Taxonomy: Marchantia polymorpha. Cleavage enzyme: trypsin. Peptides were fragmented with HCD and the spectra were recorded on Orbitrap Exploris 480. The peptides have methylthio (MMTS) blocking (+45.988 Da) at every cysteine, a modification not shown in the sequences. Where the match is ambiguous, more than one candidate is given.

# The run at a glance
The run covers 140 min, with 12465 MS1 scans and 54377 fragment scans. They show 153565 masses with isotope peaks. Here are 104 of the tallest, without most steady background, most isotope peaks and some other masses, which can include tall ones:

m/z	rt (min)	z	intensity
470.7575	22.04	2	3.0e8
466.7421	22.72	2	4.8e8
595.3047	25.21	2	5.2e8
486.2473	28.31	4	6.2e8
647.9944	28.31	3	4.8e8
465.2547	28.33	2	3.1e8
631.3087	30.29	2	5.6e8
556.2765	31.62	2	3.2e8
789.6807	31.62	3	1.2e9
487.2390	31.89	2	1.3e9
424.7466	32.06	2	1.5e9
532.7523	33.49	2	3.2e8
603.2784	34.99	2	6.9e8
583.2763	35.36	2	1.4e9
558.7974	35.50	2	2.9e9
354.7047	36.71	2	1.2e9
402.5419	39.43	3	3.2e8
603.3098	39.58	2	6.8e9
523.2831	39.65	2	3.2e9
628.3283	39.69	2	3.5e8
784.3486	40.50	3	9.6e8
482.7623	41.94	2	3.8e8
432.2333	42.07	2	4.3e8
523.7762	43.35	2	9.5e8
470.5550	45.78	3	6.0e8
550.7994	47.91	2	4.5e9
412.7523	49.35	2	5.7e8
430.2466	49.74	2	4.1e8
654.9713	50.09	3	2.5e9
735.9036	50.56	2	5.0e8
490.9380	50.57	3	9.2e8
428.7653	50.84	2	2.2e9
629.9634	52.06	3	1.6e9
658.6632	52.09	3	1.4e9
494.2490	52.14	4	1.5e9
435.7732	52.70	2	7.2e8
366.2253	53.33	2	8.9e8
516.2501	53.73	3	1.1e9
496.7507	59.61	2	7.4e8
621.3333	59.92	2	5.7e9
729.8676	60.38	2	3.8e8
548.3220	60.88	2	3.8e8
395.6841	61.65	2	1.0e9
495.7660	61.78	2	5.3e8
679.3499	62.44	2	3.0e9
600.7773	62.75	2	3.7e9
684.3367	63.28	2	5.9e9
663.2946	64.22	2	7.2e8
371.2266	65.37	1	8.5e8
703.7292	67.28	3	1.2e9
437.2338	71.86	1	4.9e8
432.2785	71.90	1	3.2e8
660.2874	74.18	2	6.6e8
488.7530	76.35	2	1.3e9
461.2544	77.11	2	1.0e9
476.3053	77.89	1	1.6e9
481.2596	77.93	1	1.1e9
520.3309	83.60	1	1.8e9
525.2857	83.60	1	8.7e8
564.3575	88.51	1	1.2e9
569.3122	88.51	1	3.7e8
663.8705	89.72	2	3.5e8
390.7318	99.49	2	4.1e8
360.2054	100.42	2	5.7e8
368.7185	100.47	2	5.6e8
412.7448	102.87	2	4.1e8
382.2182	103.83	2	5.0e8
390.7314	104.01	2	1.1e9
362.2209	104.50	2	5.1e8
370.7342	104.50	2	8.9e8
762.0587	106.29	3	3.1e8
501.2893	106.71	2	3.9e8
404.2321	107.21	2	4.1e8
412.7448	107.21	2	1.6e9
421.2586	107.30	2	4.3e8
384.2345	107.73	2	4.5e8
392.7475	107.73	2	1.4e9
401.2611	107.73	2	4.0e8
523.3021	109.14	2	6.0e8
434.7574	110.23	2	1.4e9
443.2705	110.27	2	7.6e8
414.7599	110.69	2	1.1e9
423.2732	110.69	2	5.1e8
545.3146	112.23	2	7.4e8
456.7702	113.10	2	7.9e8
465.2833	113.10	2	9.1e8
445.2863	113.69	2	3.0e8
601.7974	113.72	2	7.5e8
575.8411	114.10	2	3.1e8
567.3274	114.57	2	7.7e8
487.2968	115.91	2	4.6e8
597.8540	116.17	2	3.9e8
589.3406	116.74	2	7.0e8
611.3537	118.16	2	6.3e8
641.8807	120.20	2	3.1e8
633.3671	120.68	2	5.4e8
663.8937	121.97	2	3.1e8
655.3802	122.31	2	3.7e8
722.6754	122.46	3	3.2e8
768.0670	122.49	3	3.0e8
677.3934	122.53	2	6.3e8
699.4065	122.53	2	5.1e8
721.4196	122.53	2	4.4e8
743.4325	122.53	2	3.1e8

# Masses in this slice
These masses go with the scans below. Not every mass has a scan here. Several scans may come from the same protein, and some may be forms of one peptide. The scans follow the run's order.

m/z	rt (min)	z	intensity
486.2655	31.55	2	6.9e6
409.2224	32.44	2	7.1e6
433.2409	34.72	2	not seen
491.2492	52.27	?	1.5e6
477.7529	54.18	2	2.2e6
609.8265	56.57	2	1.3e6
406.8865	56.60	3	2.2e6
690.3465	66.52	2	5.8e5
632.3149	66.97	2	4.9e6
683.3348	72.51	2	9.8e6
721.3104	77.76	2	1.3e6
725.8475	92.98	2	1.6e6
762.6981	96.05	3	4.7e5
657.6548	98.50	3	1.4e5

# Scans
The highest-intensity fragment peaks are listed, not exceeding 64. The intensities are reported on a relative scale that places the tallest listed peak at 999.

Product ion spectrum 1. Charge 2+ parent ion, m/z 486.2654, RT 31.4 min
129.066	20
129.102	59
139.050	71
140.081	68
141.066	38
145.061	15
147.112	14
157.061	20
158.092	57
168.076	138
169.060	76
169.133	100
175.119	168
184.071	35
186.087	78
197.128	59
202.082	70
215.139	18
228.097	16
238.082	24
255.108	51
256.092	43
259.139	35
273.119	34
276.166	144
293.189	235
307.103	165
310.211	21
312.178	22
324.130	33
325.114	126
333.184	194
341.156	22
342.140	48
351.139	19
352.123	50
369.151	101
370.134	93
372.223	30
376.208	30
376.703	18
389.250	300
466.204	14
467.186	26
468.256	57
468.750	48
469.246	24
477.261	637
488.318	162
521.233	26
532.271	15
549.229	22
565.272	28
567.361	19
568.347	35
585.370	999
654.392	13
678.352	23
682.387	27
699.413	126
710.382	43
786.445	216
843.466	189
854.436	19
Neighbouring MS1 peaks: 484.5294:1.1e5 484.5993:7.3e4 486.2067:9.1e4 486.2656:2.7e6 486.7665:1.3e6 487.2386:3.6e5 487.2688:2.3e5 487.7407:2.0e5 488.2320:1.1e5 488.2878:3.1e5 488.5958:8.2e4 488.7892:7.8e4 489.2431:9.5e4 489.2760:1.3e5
Interpreted peaks: {"175.119": "y1 +R", "276.166": "y2 +T", "389.250": "y3 +L", "488.318": "y4 +V", "585.370": "y5 +P", "293.189": "y5²⁺", "699.413": "y6 +N", "786.445": "y7 +S", "843.466": "y8 +G", "186.087": "b2 +QG", "273.119": "b3 +S", "259.139": "y2-NH3", "372.223": "y3-NH3", "567.361": "y5-H2O", "568.347": "y5-NH3", "682.387": "y6-NH3", "168.076": "b2-H2O", "169.060": "b2-NH3", "255.108": "b3-H2O", "256.092": "b3-NH3", "369.151": "b4-H2O", "370.134": "b4-NH3", "466.204": "b5-H2O", "467.186": "b5-NH3", "565.272": "b6-H2O", "678.352": "b7-H2O", "158.092": "a2", "477.261": "precursor-H2O²⁺", "145.061": "int GS", "169.133": "int PV-CO", "184.071": "int SN-H2O", "197.128": "int PV", "202.082": "int SN", "215.139": "int LT", "310.211": "int PVL"}
Best hit: QGSNPVLTR - 0.99
Source protein: Uncharacterized protein (AXG93_1440s1200, A0A176W1X5)

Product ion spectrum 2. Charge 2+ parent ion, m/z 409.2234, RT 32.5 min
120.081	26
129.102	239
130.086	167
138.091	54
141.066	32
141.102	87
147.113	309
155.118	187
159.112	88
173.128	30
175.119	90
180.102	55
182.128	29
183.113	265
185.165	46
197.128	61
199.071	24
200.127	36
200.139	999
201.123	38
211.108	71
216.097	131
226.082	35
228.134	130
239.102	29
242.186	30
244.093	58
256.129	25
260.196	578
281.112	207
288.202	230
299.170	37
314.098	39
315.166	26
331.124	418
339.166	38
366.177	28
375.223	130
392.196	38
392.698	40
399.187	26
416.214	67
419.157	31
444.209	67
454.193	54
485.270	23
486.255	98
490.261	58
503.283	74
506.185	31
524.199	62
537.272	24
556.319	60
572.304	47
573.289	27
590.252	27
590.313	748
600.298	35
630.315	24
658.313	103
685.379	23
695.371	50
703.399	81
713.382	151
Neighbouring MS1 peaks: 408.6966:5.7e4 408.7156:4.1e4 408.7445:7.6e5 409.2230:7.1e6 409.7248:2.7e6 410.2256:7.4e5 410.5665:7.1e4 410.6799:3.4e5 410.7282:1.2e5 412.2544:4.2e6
Interpreted peaks: {"147.113": "y1 +K", "260.196": "y2 +I", "375.223": "y3 +D", "503.283": "y4 +Q", "590.313": "y5 +S", "703.399": "y6 +L", "228.134": "b2 +NL", "315.166": "b3 +S", "129.102": "y1-H2O", "130.086": "y1-NH3", "242.186": "y2-H2O", "485.270": "y4-H2O", "486.255": "y4-NH3", "572.304": "y5-H2O", "573.289": "y5-NH3", "211.108": "b2-NH3", "200.139": "a2", "173.128": "int LS-CO", "183.113": "int LS-H2O", "201.123": "int LS", "216.097": "int SQ", "244.093": "int QD", "331.124": "int SQD", "444.209": "int LSQD"}
Best hit: NLSQDIK - 0.95
Source protein: Uncharacterized protein (AXG93_1440s1200, A0A176W1X5)

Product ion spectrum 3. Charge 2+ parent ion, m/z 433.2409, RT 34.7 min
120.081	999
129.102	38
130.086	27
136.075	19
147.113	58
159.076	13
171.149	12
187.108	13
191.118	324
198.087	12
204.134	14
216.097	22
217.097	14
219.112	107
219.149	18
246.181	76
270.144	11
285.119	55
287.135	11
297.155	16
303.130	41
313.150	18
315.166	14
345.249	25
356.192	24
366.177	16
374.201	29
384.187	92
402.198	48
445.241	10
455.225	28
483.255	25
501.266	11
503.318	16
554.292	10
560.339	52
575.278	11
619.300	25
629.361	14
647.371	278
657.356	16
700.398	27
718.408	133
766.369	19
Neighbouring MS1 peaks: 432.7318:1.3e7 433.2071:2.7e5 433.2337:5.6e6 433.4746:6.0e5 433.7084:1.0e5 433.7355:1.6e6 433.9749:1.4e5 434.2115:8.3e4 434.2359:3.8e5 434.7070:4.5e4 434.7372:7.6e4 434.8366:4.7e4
Interpreted peaks: {"147.113": "y1 +K", "246.181": "y2 +V", "345.249": "y3 +V", "503.318": "y5 +AS", "560.339": "y6 +G", "647.371": "y7 +S", "718.408": "y8 +A", "219.112": "b2 +FA", "129.102": "y1-H2O", "130.086": "y1-NH3", "629.361": "y7-H2O", "700.398": "y8-H2O", "191.118": "a2", "159.076": "int AS", "187.108": "int SV", "198.087": "int ASG-H2O", "216.097": "int ASG", "287.135": "int ASGA", "303.130": "int SGAS", "315.166": "int GASV", "120.081": "F immonium"}
Best hit: FASGASVVK - 0.99
Source protein: Translation machinery-associated protein 22 (AXG93_2369s1040, A0A176W702)

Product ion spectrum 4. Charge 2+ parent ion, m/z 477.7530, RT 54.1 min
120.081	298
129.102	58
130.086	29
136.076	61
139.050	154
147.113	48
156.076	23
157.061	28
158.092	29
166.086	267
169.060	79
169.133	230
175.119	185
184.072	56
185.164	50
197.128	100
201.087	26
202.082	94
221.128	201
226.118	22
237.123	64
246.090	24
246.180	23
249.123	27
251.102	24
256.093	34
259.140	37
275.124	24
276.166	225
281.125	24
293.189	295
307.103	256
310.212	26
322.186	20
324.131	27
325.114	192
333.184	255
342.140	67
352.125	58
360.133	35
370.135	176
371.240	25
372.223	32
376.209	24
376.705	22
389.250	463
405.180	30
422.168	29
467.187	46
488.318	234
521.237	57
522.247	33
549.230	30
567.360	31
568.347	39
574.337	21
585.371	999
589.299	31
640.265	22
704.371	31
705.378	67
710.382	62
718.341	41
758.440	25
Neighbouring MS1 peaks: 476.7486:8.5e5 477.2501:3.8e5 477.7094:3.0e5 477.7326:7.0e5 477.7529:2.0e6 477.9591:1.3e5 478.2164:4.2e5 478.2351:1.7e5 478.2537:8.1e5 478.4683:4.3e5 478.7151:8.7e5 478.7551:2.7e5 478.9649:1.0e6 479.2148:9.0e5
Relative to scan 1, this peptide measures about 17.02 Da lighter. Shared peaks include that scan's y1, y2, y3, y4, y5 and y5²⁺. Moved by the same mass: that scan's b2 to 169.060, b3 to 256.093.
Interpreted peaks: {"175.119": "y1 +R", "276.166": "y2 +T", "389.250": "y3 +L", "488.318": "y4 +V", "585.371": "y5 +P", "293.189": "y5²⁺", "169.060": "b2 +[Gln->pyro-Glu]-QG", "256.093": "b3 +S", "370.135": "b4 +N", "467.187": "b5 +P", "158.092": "y1-NH3", "259.140": "y2-NH3", "371.240": "y3-H2O", "372.223": "y3-NH3", "567.360": "y5-H2O", "568.347": "y5-NH3", "352.125": "b4-H2O", "549.230": "b6-NH3", "342.140": "a4", "169.133": "int PV-CO", "184.072": "int SN-H2O", "197.128": "int PV", "202.082": "int SN", "310.212": "int PVL"}
Best hit: [Gln->pyro-Glu]-QGSNPVLTR - 0.99
Source protein: Uncharacterized protein (AXG93_1440s1200, A0A176W1X5)

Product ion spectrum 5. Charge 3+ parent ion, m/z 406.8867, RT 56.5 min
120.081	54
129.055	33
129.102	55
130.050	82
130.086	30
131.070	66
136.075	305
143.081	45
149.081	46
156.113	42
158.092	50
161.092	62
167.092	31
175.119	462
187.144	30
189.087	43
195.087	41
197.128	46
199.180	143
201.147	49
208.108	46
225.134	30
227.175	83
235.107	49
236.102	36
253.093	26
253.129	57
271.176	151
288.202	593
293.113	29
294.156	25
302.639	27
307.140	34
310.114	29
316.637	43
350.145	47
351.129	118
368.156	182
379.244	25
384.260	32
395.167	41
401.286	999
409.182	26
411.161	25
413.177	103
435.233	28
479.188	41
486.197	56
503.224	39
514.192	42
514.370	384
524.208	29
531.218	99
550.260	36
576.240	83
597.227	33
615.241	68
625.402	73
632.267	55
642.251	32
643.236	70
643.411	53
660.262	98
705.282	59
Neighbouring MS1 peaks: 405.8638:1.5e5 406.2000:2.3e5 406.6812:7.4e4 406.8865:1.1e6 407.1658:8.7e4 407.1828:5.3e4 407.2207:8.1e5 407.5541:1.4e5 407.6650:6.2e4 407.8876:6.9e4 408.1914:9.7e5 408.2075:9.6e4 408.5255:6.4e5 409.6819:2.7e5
Interpreted peaks: {"175.119": "y1 +R", "288.202": "y2 +L", "401.286": "y3 +L", "201.147": "y3²⁺", "514.370": "y4 +L", "158.092": "y1-NH3", "271.176": "y2-NH3", "384.260": "y3-NH3", "199.180": "int LL-CO", "227.175": "int LL", "120.081": "F immonium", "136.075": "Y immonium"}
Best hit: LDKFYLLLR and a calcium ion in place of two protons (+37.947 Da), position not fixed by the fragments - 0.90
Source protein: Uncharacterized protein (AXG93_1440s1200, A0A176W1X5)

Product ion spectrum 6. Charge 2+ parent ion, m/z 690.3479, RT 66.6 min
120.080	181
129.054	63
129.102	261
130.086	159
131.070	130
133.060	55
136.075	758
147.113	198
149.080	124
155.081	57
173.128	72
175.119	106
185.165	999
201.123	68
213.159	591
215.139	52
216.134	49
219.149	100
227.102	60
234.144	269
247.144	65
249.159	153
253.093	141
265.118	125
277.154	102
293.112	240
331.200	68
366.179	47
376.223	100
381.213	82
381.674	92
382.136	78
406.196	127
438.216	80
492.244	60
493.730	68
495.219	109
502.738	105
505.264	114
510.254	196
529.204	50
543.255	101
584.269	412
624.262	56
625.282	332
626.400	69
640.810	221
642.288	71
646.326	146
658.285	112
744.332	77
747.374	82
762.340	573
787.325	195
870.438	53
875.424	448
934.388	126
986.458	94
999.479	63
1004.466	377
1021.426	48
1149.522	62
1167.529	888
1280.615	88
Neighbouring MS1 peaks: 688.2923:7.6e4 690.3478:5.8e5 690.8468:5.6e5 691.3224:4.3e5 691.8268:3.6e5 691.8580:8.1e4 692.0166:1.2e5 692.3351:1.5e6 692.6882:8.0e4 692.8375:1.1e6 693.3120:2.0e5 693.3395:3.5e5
Interpreted peaks: {"147.113": "y1 +K", "234.144": "y2 +S", "381.213": "y3 +F", "510.254": "y4 +E", "625.282": "y5 +D", "762.340": "y6 +H", "381.674": "y6²⁺", "875.424": "y7 +L", "438.216": "y7²⁺", "1004.466": "y8 +E", "502.738": "y8²⁺", "1167.529": "y9 +Y", "584.269": "y9²⁺", "1280.615": "y10 +L", "640.810": "y10²⁺", "213.159": "b2 +VL", "376.223": "b3 +Y", "505.264": "b4 +E", "870.438": "b7 +LHD", "999.479": "b8 +E", "129.102": "y1-H2O", "130.086": "y1-NH3", "216.134": "y2-H2O", "492.244": "y4-H2O", "744.332": "y6-H2O", "986.458": "y8-H2O", "493.730": "y8-H2O²⁺", "1149.522": "y9-H2O", "185.165": "a2", "249.159": "int LY-CO", "253.093": "int HD", "265.118": "int YE-CO", "277.154": "int LY", "293.112": "int YE", "366.179": "int LHD", "382.136": "int HDE", "406.196": "int LYE", "495.219": "int ELHD", "529.204": "int HDEF", "543.255": "int YELH", "120.080": "F immonium", "136.075": "Y immonium"}
Best hit: VLYELHDEFSK - 0.90
Source protein: Uncharacterized protein (AXG93_1440s1200, A0A176W1X5)

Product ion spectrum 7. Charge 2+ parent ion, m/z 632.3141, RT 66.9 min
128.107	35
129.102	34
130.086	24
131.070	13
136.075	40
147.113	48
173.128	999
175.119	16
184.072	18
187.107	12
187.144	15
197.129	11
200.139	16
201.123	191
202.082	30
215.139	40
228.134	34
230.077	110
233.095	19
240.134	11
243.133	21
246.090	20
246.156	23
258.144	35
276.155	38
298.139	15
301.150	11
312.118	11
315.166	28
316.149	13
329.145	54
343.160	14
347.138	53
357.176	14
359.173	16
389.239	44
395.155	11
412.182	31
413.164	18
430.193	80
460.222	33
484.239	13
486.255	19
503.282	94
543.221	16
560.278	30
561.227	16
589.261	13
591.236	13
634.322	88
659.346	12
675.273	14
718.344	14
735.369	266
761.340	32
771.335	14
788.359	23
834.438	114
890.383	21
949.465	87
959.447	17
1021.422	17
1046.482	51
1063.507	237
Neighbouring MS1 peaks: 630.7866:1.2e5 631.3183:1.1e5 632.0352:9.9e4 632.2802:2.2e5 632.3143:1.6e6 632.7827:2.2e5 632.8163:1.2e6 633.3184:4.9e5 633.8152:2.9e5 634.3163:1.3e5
Interpreted peaks: {"147.113": "y1 +K", "276.155": "y2 +E", "389.239": "y3 +L", "503.282": "y4 +N", "634.322": "y5 +M", "735.369": "y6 +T", "834.438": "y7 +V", "949.465": "y8 +D", "1063.507": "y9 +N", "201.123": "b2 +SI", "315.166": "b3 +N", "430.193": "b4 +D", "129.102": "y1-H2O", "130.086": "y1-NH3", "258.144": "y2-H2O", "486.255": "y4-NH3", "718.344": "y6-NH3", "1046.482": "y9-NH3", "298.139": "b3-NH3", "412.182": "b4-H2O", "413.164": "b4-NH3", "173.128": "a2", "200.139": "int IN-CO", "202.082": "int ND-CO", "215.139": "int LE-CO", "228.134": "int IN", "230.077": "int ND", "233.095": "int TM", "243.133": "int LE", "246.090": "int MN", "316.149": "int DVT", "329.145": "int NDV", "343.160": "int IND", "347.138": "int TMN", "357.176": "int NLE", "359.173": "int MNL", "460.222": "int TMNL"}
Best hit: SINDVTMNLEK - 0.99
Source protein: Uncharacterized protein (AXG93_1440s1200, A0A176W1X5)

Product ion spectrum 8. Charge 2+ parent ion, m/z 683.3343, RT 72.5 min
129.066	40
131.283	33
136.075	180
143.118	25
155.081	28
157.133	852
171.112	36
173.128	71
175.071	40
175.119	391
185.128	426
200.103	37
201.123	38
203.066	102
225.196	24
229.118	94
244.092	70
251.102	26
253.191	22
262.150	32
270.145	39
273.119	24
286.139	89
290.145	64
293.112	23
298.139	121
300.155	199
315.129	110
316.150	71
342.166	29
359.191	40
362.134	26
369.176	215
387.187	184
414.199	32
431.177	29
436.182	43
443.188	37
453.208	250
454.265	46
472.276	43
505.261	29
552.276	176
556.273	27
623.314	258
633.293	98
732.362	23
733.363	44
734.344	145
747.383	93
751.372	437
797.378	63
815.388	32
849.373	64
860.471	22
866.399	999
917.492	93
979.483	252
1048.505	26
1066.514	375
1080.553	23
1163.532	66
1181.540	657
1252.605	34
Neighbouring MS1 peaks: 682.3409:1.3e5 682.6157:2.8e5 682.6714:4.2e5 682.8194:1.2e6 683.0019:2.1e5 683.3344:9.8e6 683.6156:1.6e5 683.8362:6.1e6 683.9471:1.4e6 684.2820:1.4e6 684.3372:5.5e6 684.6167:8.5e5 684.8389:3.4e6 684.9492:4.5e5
Interpreted peaks: {"175.119": "y1 +R", "290.145": "y2 +D", "453.208": "y3 +Y", "552.276": "y4 +V", "623.314": "y5 +A", "751.372": "y6 +Q", "866.399": "y7 +D", "979.483": "y8 +I", "1066.514": "y9 +S", "1181.540": "y10 +D", "185.128": "b2 +AL", "300.155": "b3 +D", "387.187": "b4 +S", "273.119": "y2-NH3", "436.182": "y3-NH3", "733.363": "y6-H2O", "734.344": "y6-NH3", "849.373": "y7-NH3", "1048.505": "y9-H2O", "1163.532": "y10-H2O", "369.176": "b4-H2O", "157.133": "a2", "359.191": "a4", "173.128": "int SI-CO", "175.071": "int DS-CO", "200.103": "int QA", "201.123": "int SI", "203.066": "int DS", "229.118": "int LD", "244.092": "int DQ", "298.139": "int LDS-H2O", "315.129": "int DQA", "316.150": "int LDS", "414.199": "int DQAV", "431.177": "int DSID", "136.075": "Y immonium"}
Best hit: ALDSIDQAVYDR - 0.99
Source protein: Uncharacterized protein (AXG93_1440s1200, A0A176W1X5)
Apparently also in the isolation window: LGDYGLIEEQTK, 2+, precursor 683.35. Ions: b2 171.112, b3 286.139, y4 505.261, y6 747.383, y7 860.471, y8 917.492, y9 1080.553, y11 1252.605

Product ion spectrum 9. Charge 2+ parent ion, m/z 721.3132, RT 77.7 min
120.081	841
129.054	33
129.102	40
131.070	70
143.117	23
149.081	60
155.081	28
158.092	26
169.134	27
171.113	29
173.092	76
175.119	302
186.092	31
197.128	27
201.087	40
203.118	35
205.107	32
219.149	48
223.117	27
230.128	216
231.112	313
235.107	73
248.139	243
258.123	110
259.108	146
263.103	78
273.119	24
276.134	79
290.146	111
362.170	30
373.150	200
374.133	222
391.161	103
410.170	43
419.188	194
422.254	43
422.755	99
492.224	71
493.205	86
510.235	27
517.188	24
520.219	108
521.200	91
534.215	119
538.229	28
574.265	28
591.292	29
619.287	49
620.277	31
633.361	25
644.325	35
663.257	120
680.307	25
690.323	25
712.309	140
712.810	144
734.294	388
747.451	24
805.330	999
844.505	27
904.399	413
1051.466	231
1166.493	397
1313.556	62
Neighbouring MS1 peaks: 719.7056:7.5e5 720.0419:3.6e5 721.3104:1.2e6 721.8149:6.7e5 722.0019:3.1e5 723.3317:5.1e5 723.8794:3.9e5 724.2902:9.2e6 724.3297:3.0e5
Interpreted peaks: {"175.119": "y1 +R", "290.146": "y2 +D", "419.188": "y3 +E", "534.215": "y4 +D", "663.257": "y5 +E", "734.294": "y6 +A", "805.330": "y7 +A", "904.399": "y8 +V", "1051.466": "y9 +F", "1166.493": "y10 +D", "1313.556": "y11 +F", "276.134": "b2 +QF", "391.161": "b3 +D", "538.229": "b4 +F", "158.092": "y1-NH3", "273.119": "y2-NH3", "517.188": "y4-NH3", "258.123": "b2-H2O", "259.108": "b2-NH3", "373.150": "b3-H2O", "374.133": "b3-NH3", "520.219": "b4-H2O", "521.200": "b4-NH3", "619.287": "b5-H2O", "620.277": "b5-NH3", "690.323": "b6-H2O", "248.139": "a2", "510.235": "a4", "712.309": "precursor-H2O²⁺", "143.117": "int VA-CO", "171.113": "int VA", "173.092": "int AE-CO", "201.087": "int AE", "235.107": "int FD-CO", "263.103": "int FD", "362.170": "int DFV", "410.170": "int FDF", "120.081": "F immonium", "712.810": "precursor-H2O²⁺ isotope"}
Best hit: QFDFVAAEDEDR - 0.99
Source protein: Uncharacterized protein (AXG93_1440s1200, A0A176W1X5)

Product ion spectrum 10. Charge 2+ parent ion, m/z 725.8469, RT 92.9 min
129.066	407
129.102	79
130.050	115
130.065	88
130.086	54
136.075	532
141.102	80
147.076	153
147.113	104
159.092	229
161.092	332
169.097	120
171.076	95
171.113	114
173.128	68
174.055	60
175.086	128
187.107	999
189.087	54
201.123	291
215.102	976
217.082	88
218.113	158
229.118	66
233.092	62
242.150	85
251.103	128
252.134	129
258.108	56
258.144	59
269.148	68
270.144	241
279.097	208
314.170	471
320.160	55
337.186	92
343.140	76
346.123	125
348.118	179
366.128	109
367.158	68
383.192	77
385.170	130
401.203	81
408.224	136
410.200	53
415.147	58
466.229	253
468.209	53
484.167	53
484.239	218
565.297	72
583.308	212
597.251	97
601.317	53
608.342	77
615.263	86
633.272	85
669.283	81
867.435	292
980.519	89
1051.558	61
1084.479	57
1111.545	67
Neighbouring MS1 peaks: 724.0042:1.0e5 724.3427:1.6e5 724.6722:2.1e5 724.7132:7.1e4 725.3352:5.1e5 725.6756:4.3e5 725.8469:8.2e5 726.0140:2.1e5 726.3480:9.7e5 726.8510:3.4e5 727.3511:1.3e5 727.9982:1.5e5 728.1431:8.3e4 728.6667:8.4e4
Interpreted peaks: {"161.092": "y2 +AA", "218.113": "y3 +G", "215.102": "b2 +DV", "314.170": "b3 +V", "401.203": "b4 +S", "601.317": "b6 +TV", "383.192": "b4-H2O", "484.239": "b5-H2O", "583.308": "b6-H2O", "187.107": "a2", "242.150": "int LGA", "258.144": "int SLG", "346.123": "int SEE"}
Best hit: DVVSTVSEESSLGAA - 0.90
Source protein: Uncharacterized protein (AXG93_1440s1200, A0A176W1X5)

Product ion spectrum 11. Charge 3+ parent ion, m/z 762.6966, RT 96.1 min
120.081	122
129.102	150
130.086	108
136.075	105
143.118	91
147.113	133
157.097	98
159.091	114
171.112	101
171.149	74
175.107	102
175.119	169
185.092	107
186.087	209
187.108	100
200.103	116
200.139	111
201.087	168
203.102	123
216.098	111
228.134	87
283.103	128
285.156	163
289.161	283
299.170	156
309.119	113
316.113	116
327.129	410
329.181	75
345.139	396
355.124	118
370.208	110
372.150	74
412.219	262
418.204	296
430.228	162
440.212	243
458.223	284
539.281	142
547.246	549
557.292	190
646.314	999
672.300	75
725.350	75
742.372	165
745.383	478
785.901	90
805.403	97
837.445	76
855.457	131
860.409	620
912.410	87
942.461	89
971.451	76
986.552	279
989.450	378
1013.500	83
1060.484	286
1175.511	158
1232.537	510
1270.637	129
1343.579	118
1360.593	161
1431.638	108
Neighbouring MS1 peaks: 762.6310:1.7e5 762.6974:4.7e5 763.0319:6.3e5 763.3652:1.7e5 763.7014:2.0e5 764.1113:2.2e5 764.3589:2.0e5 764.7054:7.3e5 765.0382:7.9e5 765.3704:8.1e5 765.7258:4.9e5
Interpreted peaks: {"175.119": "y1 +R", "289.161": "y3 +GG", "418.204": "y4 +E", "547.246": "y5 +E", "646.314": "y6 +V", "745.383": "y7 +V", "860.409": "y8 +D", "989.450": "y9 +E", "1060.484": "y10 +A", "1175.511": "y11 +D", "1232.537": "y12 +G", "1360.593": "y13 +Q", "1431.638": "y14 +A", "345.139": "b3 +ETN", "458.223": "b4 +I", "557.292": "b5 +V", "742.372": "b7 +GQ", "855.457": "b8 +L", "1343.579": "y13-NH3", "327.129": "b3-H2O", "440.212": "b4-H2O", "539.281": "b5-H2O", "725.350": "b7-NH3", "837.445": "b8-H2O", "203.102": "a2", "430.228": "a4", "129.102": "int VG-CO", "157.097": "int VG", "186.087": "int GQ", "200.103": "int AQ", "200.139": "int NI-CO", "201.087": "int AE", "216.098": "int TN", "228.134": "int NI", "285.156": "int VGQ", "299.170": "int GQL", "316.113": "int DAE", "329.181": "int TNI", "370.208": "int GQLA", "372.150": "int AQGD"}
Best hit: ETNIVGQLAQGDAEDVVEEGGR - 0.99
Source protein: Uncharacterized protein (AXG93_1440s1200, A0A176W1X5)

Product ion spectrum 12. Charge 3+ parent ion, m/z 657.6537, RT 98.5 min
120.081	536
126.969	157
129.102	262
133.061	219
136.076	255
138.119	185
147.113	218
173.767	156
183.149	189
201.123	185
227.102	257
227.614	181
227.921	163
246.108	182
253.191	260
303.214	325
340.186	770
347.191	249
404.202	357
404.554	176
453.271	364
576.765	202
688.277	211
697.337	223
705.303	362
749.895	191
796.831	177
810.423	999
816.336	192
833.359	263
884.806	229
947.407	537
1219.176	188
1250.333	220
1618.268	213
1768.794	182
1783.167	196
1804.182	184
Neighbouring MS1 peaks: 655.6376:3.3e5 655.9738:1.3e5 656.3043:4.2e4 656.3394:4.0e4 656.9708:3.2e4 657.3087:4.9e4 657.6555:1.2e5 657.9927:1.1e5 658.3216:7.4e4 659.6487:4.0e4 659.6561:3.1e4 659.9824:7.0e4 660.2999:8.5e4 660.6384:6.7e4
Interpreted peaks: {"147.113": "y1 +K", "347.191": "y3 +AE", "705.303": "y6 +NDE", "833.359": "y7 +Q", "947.407": "y8 +N", "340.186": "b3 +LPE", "453.271": "b4 +I", "810.423": "b7 +IED", "129.102": "y1-H2O", "688.277": "y6-NH3", "816.336": "y7-NH3", "183.149": "a2", "227.102": "int PE", "697.337": "int PEIIED"}
Best hit: LPEIIEDITNQNDEAEK - 0.99
Source protein: Ribosome biogenesis protein NOP53 (AXG93_773s1420, A0A176WBZ1)

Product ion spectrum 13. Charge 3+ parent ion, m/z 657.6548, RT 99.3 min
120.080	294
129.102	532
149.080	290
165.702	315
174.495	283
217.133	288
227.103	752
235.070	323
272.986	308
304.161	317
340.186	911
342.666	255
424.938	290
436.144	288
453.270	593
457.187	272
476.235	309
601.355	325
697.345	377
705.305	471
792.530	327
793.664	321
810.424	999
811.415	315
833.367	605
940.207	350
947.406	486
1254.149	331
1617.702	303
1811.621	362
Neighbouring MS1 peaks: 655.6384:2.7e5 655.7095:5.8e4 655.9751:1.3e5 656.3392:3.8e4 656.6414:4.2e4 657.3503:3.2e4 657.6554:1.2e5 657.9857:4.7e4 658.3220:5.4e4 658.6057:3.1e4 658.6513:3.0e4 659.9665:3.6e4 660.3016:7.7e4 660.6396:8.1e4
Same precursor as scan 12. The peaks in common include scan 12's b3, b4, b7, y6, y7 and y8.
Interpreted peaks: {"476.235": "y4", "705.305": "y6 +ND", "833.367": "y7 +Q", "947.406": "y8 +N", "340.186": "b3 +LPE", "453.270": "b4 +I", "810.424": "b7 +IED", "129.102": "y1-H2O", "697.345": "int PEIIED"}
Best hit: LPEIIEDITNQNDEAEK - 0.90
Source protein: Ribosome biogenesis protein NOP53 (AXG93_773s1420, A0A176WBZ1)

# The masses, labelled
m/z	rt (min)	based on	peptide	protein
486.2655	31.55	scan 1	QGSNPVLTR	Uncharacterized protein (A0A176W1X5)
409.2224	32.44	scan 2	NLSQDIK	Uncharacterized protein (A0A176W1X5)
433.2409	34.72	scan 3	FASGASVVK	Translation machinery-associated protein 22 (A0A176W702)
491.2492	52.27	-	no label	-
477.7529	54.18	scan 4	[Gln->pyro-Glu]-QGSNPVLTR	Uncharacterized protein (A0A176W1X5)
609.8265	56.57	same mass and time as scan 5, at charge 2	LDKFYLLLR, carrying a calcium ion in place of two protons (+37.947 Da) at an undetermined site	Uncharacterized protein (A0A176W1X5)
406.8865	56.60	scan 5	LDKFYLLLR and a calcium ion in place of two protons (+37.947 Da), position not fixed by the fragments	Uncharacterized protein (A0A176W1X5)
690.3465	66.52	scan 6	VLYELHDEFSK	Uncharacterized protein (A0A176W1X5)
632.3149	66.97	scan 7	SINDVTMNLEK	Uncharacterized protein (A0A176W1X5)
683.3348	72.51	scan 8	ALDSIDQAVYDR	Uncharacterized protein (A0A176W1X5)
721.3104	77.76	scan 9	QFDFVAAEDEDR	Uncharacterized protein (A0A176W1X5)
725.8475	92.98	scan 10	DVVSTVSEESSLGAA	Uncharacterized protein (A0A176W1X5)
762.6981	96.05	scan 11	ETNIVGQLAQGDAEDVVEEGGR	Uncharacterized protein (A0A176W1X5)
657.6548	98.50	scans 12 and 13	LPEIIEDITNQNDEAEK	Ribosome biogenesis protein NOP53 (A0A176WBZ1)

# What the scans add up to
- Scans 1, 2, 4, 5, 6, 7, 8, 9, 10 and 11: 9 peptides of Uncharacterized protein (AXG93_1440s1200, A0A176W1X5). These scans cover residues 48-56, 150-158, 261-267, 308-318, 322-333, 339-360, 464-478 and 502-524 of its 681 residues.